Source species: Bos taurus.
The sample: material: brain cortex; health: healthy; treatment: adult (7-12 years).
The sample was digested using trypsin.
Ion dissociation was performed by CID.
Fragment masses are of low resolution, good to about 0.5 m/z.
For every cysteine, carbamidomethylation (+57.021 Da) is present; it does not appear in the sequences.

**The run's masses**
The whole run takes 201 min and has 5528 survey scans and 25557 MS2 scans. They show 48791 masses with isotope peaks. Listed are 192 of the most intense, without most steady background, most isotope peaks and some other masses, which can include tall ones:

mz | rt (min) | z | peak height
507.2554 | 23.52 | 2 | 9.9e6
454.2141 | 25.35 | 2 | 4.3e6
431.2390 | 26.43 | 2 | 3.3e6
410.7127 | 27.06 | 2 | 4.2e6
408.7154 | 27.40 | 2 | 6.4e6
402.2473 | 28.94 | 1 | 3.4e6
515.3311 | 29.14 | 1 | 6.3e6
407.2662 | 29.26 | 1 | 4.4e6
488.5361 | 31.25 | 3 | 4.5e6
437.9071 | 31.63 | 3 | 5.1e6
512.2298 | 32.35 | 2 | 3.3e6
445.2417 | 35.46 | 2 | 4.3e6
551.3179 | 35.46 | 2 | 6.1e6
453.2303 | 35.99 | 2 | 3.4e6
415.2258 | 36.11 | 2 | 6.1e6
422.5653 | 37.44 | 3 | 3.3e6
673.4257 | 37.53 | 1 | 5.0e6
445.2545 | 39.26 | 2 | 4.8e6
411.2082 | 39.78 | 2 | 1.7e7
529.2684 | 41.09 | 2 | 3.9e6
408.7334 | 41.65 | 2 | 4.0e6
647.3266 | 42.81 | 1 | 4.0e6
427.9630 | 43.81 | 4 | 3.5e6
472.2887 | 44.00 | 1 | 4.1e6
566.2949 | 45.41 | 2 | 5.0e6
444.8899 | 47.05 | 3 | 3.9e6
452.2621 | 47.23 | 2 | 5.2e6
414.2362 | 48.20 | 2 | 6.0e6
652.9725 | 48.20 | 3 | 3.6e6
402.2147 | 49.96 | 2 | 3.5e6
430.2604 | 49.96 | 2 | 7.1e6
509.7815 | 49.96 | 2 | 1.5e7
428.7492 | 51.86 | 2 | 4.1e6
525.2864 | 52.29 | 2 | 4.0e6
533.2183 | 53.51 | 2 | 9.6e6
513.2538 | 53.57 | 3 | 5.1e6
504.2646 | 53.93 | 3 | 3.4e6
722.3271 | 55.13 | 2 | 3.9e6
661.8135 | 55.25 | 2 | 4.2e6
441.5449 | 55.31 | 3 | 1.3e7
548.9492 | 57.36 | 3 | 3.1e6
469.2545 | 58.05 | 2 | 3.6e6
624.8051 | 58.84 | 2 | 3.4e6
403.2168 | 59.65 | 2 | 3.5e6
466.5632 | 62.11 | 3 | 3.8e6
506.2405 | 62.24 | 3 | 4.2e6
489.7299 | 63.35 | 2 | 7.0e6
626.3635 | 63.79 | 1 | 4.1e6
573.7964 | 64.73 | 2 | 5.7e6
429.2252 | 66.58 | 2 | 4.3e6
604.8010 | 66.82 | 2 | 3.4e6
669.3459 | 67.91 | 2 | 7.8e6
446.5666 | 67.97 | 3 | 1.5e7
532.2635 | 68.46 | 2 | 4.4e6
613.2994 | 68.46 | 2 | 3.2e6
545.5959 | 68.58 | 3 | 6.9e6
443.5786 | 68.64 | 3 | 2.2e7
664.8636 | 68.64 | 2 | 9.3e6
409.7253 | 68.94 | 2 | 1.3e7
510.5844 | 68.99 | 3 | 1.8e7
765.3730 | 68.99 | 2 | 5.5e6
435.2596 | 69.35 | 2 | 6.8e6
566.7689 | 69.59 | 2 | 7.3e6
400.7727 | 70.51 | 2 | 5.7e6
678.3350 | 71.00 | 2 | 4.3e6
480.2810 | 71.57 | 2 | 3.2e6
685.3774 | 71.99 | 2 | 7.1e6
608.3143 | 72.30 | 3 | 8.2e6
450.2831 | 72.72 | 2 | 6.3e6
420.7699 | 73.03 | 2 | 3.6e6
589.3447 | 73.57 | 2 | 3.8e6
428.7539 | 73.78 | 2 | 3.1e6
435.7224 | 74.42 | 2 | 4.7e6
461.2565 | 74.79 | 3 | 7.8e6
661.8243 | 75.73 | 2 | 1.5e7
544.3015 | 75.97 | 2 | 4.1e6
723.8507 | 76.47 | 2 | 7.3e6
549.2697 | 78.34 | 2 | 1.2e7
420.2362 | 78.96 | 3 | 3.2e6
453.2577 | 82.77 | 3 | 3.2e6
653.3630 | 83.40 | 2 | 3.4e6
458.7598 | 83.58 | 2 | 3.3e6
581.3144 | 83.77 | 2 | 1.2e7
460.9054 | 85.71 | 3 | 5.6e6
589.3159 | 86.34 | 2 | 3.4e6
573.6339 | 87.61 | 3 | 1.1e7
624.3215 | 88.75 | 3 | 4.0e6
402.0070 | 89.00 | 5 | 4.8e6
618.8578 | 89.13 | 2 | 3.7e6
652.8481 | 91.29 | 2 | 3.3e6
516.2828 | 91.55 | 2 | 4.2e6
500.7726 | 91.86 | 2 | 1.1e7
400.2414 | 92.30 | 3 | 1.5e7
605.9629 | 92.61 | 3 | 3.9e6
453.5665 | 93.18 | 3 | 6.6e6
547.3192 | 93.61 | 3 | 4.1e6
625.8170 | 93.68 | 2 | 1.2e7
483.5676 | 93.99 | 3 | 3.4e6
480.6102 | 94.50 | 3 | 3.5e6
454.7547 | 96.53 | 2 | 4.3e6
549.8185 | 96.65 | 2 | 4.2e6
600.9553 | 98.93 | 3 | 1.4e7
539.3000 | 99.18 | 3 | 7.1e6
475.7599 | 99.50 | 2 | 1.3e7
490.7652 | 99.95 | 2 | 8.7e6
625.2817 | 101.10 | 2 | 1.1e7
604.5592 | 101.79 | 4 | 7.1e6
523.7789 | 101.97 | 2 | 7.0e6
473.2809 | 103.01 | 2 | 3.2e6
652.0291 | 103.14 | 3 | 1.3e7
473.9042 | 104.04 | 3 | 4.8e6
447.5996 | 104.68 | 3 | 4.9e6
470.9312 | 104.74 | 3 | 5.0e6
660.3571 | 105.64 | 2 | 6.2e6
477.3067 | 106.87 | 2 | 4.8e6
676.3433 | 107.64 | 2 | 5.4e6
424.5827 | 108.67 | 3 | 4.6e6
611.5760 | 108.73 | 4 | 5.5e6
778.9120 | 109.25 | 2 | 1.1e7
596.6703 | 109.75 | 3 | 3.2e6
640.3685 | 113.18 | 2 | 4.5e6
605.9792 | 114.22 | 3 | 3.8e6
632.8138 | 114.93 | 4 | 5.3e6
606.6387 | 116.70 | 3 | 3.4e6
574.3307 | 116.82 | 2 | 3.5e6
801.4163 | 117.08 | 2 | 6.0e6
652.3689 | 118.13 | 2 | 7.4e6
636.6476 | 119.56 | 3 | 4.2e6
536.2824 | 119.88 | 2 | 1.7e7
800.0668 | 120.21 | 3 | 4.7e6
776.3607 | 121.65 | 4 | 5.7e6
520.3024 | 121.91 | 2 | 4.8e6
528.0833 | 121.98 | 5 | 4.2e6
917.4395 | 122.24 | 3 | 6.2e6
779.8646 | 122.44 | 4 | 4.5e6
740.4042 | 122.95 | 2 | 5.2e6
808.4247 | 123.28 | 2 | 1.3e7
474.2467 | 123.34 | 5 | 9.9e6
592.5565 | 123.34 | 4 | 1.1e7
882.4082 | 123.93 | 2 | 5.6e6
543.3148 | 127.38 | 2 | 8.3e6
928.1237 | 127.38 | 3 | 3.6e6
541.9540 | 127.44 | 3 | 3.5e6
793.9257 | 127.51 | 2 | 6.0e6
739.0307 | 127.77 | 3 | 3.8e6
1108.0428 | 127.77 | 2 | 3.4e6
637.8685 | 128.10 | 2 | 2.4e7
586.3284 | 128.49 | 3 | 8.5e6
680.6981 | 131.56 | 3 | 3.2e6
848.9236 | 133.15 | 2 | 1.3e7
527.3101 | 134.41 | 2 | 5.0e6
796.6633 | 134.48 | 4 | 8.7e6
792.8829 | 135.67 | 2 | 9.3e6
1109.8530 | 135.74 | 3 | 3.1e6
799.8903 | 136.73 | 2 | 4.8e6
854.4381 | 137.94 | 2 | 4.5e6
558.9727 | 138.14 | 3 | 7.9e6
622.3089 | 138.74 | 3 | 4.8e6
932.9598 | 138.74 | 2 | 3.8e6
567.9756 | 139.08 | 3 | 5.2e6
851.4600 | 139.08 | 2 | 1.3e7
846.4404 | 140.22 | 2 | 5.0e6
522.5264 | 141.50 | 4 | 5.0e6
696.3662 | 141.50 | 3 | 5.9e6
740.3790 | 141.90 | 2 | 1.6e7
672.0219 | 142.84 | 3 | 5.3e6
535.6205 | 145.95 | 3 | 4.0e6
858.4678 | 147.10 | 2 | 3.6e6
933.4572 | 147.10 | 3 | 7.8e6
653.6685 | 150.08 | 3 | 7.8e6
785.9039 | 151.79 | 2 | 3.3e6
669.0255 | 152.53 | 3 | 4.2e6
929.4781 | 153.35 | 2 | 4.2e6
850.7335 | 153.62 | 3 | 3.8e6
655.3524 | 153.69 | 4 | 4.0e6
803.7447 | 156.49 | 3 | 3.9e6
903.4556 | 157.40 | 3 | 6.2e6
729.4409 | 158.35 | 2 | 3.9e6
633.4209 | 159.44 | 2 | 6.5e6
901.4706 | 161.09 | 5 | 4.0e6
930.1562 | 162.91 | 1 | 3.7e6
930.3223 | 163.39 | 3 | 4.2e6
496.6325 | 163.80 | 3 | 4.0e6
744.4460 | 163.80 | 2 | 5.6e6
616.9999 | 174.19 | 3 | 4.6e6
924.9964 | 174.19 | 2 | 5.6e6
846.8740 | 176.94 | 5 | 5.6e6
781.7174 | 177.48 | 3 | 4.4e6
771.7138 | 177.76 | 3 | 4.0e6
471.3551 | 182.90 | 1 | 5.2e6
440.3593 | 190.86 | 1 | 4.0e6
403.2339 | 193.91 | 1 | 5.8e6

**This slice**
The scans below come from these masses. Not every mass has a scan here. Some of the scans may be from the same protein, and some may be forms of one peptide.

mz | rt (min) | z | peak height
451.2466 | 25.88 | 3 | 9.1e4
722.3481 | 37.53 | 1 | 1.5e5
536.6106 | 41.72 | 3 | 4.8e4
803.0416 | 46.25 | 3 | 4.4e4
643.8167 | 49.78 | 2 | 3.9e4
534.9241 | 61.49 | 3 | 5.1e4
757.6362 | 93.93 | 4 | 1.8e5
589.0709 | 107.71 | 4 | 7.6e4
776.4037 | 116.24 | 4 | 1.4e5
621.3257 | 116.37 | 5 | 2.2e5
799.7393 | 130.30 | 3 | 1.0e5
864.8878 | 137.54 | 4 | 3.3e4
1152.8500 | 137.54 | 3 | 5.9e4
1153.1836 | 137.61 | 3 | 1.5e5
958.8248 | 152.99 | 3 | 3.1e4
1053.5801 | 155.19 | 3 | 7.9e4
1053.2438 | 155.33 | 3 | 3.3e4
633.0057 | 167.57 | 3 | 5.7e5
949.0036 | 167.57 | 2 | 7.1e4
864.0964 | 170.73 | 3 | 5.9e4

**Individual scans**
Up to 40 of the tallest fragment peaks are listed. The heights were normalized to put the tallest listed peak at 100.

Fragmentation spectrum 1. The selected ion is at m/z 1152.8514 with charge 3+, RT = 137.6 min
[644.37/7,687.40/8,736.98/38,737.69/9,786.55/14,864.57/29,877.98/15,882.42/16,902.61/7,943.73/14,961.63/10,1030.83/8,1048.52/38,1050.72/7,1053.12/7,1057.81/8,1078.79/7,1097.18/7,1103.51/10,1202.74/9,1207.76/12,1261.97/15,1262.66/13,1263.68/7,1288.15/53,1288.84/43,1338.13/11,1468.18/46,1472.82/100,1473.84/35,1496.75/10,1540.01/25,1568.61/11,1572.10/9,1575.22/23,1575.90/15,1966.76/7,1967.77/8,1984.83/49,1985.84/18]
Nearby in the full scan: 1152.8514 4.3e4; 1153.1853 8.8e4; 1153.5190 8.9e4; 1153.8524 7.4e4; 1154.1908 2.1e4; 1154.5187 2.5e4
Top hit: FCASGPYVGEDCPQWMVPITISTSEDSSHAK
Confidence in the match: probable
Matched peaks: y6 at 644.37, y9 at 961.63, y10 at 1048.52, y12 at 1262.66, y14 at 1472.82, y14++ at 736.98, y15++ at 786.55, y19++ at 1057.81, y23++ at 1288.15, y28++ at 1540.01, y29++ at 1575.22, y29+++ at 1050.72, b8 at 882.42, b14 at 1568.61, b15++ at 877.98, b16++ at 943.73, b17 at 1984.83, b17-H2O at 1966.76, y12 13C at 1263.68, y14 13C at 1473.84, b17-H2O 13C at 1967.77, b17 13C at 1985.84

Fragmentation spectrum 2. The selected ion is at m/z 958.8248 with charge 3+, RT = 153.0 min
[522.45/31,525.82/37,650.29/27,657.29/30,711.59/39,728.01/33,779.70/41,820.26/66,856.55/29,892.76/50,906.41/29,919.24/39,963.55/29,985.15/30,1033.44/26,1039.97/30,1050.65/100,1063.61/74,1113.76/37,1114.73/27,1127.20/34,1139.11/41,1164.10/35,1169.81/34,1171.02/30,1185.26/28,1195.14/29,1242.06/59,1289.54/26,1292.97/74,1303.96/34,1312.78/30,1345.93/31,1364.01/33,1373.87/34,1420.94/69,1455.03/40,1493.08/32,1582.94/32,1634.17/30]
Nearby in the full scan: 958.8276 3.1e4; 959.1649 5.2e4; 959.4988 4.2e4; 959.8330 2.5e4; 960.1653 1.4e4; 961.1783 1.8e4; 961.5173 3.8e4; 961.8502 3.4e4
Top hit: RLSLEAEGAGEGAAAAGAELSALEEAFRK
Confidence in the match: secure
Matched peaks: y6 at 779.70, y7 at 892.76, y8 at 963.55, y9 at 1050.65, y10 at 1164.10, y11 at 1292.97, y12 at 1364.01, y13 at 1420.94, y16 at 1634.17, b13 at 1242.06, b14 at 1312.78, b14++ at 657.29, b16 at 1455.03, b16++ at 728.01, b18 at 1582.94, b23-H2O++ at 1039.97, y20+++ or y5 at 650.29, b8 or b19++ at 856.55

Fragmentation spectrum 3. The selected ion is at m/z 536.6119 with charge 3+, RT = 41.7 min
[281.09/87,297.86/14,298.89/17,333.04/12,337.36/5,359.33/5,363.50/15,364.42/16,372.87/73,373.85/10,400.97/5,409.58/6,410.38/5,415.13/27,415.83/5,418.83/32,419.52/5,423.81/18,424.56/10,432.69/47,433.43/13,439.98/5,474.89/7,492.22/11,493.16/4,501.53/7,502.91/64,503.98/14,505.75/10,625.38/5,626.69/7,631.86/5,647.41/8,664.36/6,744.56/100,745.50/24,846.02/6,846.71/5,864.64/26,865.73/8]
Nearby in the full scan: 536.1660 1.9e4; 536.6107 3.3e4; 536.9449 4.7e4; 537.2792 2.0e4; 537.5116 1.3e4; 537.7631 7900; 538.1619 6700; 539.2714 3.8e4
Top hit: THKPAESIPNTQER
Confidence in the match: probable
Matched peaks: y6 at 744.56, y6++ at 372.87, b6 at 664.36, b6++ at 333.04, b8 at 864.64, b8-H2O++ at 423.81, b8++ or y3 at 432.69, y6 13C at 745.50, b8 13C at 865.73

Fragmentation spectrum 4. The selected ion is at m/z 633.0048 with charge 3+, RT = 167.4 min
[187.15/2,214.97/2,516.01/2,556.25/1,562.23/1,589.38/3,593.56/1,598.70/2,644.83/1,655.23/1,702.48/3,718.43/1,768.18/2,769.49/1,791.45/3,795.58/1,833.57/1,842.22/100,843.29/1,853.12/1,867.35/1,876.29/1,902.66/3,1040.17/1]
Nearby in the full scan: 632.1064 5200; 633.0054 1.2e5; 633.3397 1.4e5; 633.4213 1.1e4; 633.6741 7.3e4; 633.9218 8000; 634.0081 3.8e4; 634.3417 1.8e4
Top hit: TITFEQFKEALEELAK
Confidence in the match: probable
Matched peaks: y8 at 902.66, y13++ at 791.45, y14++ at 842.22, b2 at 214.97

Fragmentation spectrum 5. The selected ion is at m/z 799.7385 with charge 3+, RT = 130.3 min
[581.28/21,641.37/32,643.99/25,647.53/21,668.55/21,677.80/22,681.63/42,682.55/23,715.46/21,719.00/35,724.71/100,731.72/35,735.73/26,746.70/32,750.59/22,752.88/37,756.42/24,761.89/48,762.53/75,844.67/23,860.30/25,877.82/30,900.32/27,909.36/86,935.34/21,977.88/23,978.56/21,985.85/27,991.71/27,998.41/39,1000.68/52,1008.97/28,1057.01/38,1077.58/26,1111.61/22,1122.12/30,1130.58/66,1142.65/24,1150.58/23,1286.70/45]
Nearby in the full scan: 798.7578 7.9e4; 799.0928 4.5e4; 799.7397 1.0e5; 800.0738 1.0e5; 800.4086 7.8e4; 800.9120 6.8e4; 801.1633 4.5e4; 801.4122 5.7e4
Top hit: none found

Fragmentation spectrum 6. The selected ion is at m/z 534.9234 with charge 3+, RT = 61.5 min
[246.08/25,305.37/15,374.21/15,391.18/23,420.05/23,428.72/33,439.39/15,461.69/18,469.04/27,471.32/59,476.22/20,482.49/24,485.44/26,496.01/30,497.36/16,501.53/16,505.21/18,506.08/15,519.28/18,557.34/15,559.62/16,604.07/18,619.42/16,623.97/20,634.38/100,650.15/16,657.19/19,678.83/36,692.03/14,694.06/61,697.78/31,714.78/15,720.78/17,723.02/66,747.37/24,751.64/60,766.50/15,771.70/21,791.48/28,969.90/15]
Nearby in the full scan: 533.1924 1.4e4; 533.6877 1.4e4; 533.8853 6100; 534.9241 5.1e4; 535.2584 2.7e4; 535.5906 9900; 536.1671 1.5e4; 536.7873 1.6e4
Top hit: ASISHVTCIDQSER
Confidence in the match: secure
Matched peaks: y3 at 391.18, y4 at 519.28, y5 at 634.38, y6 at 747.37, y12++ at 723.02, y12+++ at 482.49, y13++ at 766.50, b8++ at 428.72, b9++ at 485.44, b13++ at 714.78, y3-NH3 or y6++ at 374.21

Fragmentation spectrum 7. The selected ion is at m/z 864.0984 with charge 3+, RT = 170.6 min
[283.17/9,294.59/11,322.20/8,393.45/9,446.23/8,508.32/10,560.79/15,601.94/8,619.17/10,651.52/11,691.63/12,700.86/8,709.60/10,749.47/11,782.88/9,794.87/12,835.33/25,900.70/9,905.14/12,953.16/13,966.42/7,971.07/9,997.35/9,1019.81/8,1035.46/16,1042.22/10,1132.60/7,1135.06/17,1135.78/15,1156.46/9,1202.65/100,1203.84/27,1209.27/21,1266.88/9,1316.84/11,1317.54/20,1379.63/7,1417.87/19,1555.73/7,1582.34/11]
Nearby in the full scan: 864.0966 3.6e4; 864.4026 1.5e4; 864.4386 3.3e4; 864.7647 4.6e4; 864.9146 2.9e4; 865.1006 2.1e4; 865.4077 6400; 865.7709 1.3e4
Top hit: LSLEAEGAGEGAAAAGAELSALEEAFR
Confidence in the match: uncertain
Matched peaks: y2 at 322.20, y7 at 835.33, y9 at 1035.46, b13 at 1156.46, b18 at 1555.73, b25++ at 1135.06, y21-NH3++ at 966.42

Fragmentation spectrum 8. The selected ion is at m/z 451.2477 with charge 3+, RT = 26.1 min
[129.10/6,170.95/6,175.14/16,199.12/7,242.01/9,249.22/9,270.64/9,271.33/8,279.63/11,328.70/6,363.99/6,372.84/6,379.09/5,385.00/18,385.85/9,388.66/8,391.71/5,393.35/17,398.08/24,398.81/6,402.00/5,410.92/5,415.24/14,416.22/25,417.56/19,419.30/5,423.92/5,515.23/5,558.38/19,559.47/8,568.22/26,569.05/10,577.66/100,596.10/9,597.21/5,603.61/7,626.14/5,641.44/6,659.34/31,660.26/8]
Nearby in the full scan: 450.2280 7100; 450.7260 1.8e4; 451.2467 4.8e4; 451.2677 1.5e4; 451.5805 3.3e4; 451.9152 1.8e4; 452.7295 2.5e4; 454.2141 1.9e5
Top hit: TPPKSPGEPAKDK
Confidence in the match: secure
Matched peaks: y5 at 558.38, y5++ at 279.63, y7++ at 372.84, y11++ at 577.66, b2 at 199.12, b8++ at 398.08, b12++ at 603.61, y1-H2O at 129.10, y5 13C at 559.47

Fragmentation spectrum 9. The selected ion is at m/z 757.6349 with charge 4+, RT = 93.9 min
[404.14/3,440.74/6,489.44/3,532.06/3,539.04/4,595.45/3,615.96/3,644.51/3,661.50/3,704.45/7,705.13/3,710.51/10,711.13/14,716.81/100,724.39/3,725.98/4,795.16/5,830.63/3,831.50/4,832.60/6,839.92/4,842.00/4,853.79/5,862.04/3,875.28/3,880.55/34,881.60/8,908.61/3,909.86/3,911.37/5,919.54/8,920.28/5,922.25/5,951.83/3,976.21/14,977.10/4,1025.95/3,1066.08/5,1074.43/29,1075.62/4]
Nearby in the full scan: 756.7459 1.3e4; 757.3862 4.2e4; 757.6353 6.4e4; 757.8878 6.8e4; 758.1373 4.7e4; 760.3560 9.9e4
Top hit: VHKEDDGVPVICQVEHPAVTGNLQTQR via the M+1 peak
Confidence in the match: uncertain
Could also be: VHKEDDGVPVICQ[+0.9840]VEHPAVTGNLQTQR - uncertain; VHKEDDGVPVICQVEHPAVTGN[+0.9840]LQTQR - outside chance
Matched peaks for the leading candidate: y3 at 404.14, y13++ at 725.98, y16++ at 919.54, y17++ at 976.21, y19++ at 1074.43, b6 at 724.39, b8 at 880.55, y19-H2O+++ at 710.51, y19+++ or y13-H2O++ at 716.81, b8 13C at 881.60

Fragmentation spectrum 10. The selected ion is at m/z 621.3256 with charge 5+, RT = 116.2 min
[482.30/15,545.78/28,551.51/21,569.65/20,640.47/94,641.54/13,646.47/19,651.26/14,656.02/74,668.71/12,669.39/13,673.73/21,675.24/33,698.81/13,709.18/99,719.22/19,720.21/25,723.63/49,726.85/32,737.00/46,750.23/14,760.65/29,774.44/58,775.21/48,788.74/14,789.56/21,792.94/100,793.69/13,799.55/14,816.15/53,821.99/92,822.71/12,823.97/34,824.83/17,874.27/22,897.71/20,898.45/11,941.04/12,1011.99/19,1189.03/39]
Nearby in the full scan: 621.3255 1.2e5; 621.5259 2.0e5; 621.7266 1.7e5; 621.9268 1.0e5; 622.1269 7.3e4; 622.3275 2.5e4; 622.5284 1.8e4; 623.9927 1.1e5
Top hit: RVIISAPSADAPMFVMGVNHEKYNNTLK
Confidence in the match: probable
Matched peaks: y12++ at 709.18, y13++ at 774.44, y14++ at 823.97, y15++ at 897.71, y17++ at 1011.99, y19+++ at 737.00, y20+++ at 760.65, y21+++ at 789.56, y22+++ at 821.99, b4 at 482.30, b6 at 640.47, b5-H2O at 551.51, b20+++ or y18+++ at 698.81, b6 13C at 641.54

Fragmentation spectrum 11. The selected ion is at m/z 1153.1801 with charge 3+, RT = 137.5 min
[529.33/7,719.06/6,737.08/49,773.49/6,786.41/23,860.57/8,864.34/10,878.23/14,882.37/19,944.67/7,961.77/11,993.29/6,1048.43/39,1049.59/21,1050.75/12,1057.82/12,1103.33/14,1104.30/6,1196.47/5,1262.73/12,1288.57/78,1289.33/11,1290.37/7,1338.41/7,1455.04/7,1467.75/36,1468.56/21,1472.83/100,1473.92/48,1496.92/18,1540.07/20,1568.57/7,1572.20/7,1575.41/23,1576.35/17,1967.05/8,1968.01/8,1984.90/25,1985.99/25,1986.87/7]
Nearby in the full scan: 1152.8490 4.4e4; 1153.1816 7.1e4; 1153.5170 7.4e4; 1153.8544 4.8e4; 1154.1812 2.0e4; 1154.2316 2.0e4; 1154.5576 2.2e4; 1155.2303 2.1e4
Against scan 1, the neutral mass is about 0.99 Da heavier. Shared peaks include scan 1's y10, y12, y14, y14++, y15++, y19++, y23++ and y28++.
Top hit: FCASGPYVGEDCPQ[+0.9840]WMVPITISTSEDSSHAK
Confidence in the match: uncertain
Could also be: FCASGPYVGEDCPQWMVPITISTSEDSSHAK via the M+1 peak - outside chance
A deamidated peptide is hard to tell from a heavier isotope of the unmodified one.
Matched peaks for the leading candidate: y5 at 529.33, y7 at 773.49, y8 at 860.57, y9 at 961.77, y10 at 1048.43, y12 at 1262.73, y14 at 1472.83, y14++ at 737.08, y15++ at 786.41, y19++ at 1057.82, y23++ at 1288.57, y24++ at 1338.41, y26++ at 1467.75, y27++ at 1496.92, y28++ at 1540.07, b8 at 882.37, b15++ at 878.23, b8-H2O at 864.34, y10 13C at 1049.59, y14 13C at 1473.92

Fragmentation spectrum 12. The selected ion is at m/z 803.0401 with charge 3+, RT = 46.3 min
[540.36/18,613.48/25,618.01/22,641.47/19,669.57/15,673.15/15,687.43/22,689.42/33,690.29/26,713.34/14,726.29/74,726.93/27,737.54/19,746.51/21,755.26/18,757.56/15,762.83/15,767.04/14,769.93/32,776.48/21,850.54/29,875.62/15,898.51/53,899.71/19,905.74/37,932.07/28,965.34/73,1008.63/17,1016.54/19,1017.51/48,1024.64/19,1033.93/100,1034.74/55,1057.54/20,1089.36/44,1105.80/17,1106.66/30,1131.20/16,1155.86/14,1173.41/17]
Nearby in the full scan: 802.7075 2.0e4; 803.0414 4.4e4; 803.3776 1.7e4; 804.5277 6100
Top hit: VLQHYQ[+0.9840]ECDKAEESGSGNVQK
Confidence in the match: outside chance
Could also be: VLQHYQECDKAEESGSGNVQK via the M+1 peak - outside chance; VLQHYQECDKAEESGSGN[+0.9840]VQK - outside chance
Matched peaks for the leading candidate: y7 at 689.42, y8 at 776.48, y9 at 905.74, y11 at 1105.80, y14++ at 755.26, y17++ at 965.34, y18++ at 1033.93, b5 at 641.47, b11++ at 687.43, b16++ at 932.07, b18++ at 1017.51, b20++ at 1131.20, b18-H2O++ at 1008.63, a5 at 613.48

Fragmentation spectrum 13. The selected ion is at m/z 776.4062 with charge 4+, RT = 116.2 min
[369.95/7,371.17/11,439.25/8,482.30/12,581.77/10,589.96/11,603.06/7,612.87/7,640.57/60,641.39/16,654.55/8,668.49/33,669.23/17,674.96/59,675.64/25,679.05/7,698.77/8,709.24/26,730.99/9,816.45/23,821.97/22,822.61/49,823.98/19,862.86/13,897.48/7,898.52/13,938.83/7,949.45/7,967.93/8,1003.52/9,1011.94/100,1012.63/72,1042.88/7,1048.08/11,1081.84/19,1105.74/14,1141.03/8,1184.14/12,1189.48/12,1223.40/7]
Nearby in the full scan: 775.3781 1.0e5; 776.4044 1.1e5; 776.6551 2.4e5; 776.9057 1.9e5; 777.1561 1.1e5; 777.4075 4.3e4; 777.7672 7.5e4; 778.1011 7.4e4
The same neutral mass as scan 10, in a different charge state and at about the same time. Recurring here: scan 10's b4, b6, y12++, y14++, y15++, y17++ and y22+++.
Top hit: RVIISAPSADAPMFVMGVNHEKYNNTLK
Confidence in the match: probable
Matched peaks: y12++ at 709.24, y14++ at 823.98, y15++ at 897.48, y17++ at 1011.94, y17+++ at 674.96, y22+++ at 821.97, b4 at 482.30, b6 at 640.57, b11 at 1081.84, b12++ at 589.96, y22-H2O++ at 1223.40, y18+++ or b20+++ at 698.77, b6 13C at 641.39

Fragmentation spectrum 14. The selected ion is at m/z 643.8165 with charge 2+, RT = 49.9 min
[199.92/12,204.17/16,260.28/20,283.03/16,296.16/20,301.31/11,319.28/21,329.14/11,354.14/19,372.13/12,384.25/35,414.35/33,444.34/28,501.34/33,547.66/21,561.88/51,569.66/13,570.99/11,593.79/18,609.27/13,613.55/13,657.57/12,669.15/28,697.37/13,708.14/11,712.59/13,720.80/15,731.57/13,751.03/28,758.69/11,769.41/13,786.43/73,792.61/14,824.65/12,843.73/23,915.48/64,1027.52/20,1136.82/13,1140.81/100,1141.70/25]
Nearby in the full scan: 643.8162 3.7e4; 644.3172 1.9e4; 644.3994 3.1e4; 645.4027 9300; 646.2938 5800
Top hit: GGEKPSTEGPSIQ
Confidence in the match: secure
Matched peaks: y2 at 260.28, y4 at 444.34, y5 at 501.34, y7 at 731.57, y9 at 915.48, b4 at 372.13, b8 at 786.43, b11 at 1027.52, b12 at 1140.81, b12++ at 570.99, b8-NH3 at 769.41, b12 13C at 1141.70

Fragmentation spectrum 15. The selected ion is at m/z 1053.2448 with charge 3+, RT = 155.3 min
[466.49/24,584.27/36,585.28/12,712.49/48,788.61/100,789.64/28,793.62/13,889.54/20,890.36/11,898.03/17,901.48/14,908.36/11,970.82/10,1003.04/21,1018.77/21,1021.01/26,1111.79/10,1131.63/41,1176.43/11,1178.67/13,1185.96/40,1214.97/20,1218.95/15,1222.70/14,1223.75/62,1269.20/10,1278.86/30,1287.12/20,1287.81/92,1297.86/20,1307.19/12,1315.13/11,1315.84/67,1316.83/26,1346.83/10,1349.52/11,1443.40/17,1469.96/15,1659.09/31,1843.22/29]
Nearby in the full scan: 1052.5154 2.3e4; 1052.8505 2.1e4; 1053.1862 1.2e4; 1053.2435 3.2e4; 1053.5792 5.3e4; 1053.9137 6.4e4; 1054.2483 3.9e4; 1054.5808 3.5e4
Top hit: MQEPLIPVAAPLAQAALQPSLETPPQPPPR
Confidence in the match: probable
Matched peaks: y4 at 466.49, y7 at 788.61, y8 at 889.54, y9 at 1018.77, y10 at 1131.63, y11 at 1218.95, y12 at 1315.84, y24++ at 1223.75, b6 at 712.49, b18 at 1843.22, b19++ at 970.82, b23++ at 1185.96, b26++ at 1346.83, y12-H2O at 1297.86, y24-H2O++ at 1214.97, y7 13C at 789.64, y8 13C at 890.36, y12 13C at 1316.83

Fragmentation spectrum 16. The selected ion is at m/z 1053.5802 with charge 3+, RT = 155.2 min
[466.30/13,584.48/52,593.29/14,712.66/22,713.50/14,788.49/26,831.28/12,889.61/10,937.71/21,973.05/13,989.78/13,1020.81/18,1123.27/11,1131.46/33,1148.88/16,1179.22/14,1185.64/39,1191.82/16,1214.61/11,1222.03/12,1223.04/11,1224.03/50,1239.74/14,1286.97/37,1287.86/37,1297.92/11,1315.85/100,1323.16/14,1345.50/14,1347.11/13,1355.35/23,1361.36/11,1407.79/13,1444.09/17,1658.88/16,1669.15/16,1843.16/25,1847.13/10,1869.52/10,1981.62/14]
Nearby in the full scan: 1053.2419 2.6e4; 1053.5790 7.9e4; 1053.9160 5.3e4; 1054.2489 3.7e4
Top hit: MQEPLIPVAAPLAQAALQPSLETPPQPPPR via the M+1 peak
Confidence in the match: uncertain
Matched peaks: y4 at 466.30, y7 at 788.49, y8 at 889.61, y10 at 1131.46, y12 at 1315.85, y24++ at 1224.03, b6 at 712.66, b18 at 1843.16, b23++ at 1185.64, b26++ at 1347.11, y12-H2O at 1297.92, b28++ or y13 at 1444.09

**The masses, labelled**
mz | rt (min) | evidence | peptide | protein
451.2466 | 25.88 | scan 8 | TPPKSPGEPAKDK | TPPP
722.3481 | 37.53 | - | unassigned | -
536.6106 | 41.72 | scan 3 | THKPAESIPNTQER | PPP1R1A
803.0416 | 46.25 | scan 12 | VLQHYQ[+0.9840]ECDKAEESGSGNVQK (only a guess) | MTCH2, if the peptide is right
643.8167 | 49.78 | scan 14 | GGEKPSTEGPSIQ | PPP1R1A
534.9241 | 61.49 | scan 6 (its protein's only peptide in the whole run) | ASISHVTCIDQSER | C2CD2L (rests on one peptide)
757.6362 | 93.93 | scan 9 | VHKEDDGVPVICQVEHPAVTGNLQTQR via the M+1 peak (modification uncertain) | CADM1
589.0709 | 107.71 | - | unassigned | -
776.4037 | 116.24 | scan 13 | RVIISAPSADAPMFVMGVNHEKYNNTLK | GAPDH
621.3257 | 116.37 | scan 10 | RVIISAPSADAPMFVMGVNHEKYNNTLK | GAPDH
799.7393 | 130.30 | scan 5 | unassigned | -
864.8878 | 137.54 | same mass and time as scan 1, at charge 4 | FCASGPYVGEDCPQWMVPITISTSEDSSHAK | NPEPPS
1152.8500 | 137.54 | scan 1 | FCASGPYVGEDCPQWMVPITISTSEDSSHAK | NPEPPS
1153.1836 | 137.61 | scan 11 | FCASGPYVGEDCPQ[+0.9840]WMVPITISTSEDSSHAK (uncertain) | NPEPPS
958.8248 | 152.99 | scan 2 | RLSLEAEGAGEGAAAAGAELSALEEAFRK | TPPP
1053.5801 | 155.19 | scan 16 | MQEPLIPVAAPLAQAALQPSLETPPQPPPR via the M+1 peak (uncertain) | a variant or close relative of SYNJ1, if the peptide is right
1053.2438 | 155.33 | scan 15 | MQEPLIPVAAPLAQAALQPSLETPPQPPPR | a variant or close relative of SYNJ1
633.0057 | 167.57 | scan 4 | TITFEQFKEALEELAK | TPPP
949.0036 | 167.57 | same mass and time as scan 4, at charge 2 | TITFEQFKEALEELAK | TPPP
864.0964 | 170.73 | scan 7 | LSLEAEGAGEGAAAAGAELSALEEAFR (uncertain) | TPPP, if the peptide is right

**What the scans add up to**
- Scans 2, 4 and 8: 3 peptides of Tubulin polymerization-promoting protein (TPPP, Q27957). These scans cover residues 12-24, 28-56 and 109-124 of its 218 residues. Scan 7 may belong here too.
- Scans 3 and 14: 2 peptides of Protein phosphatase 1 regulatory subunit 1A (PPP1R1A, F1N3V8). These scans cover residues 133-159 of its 159 residues.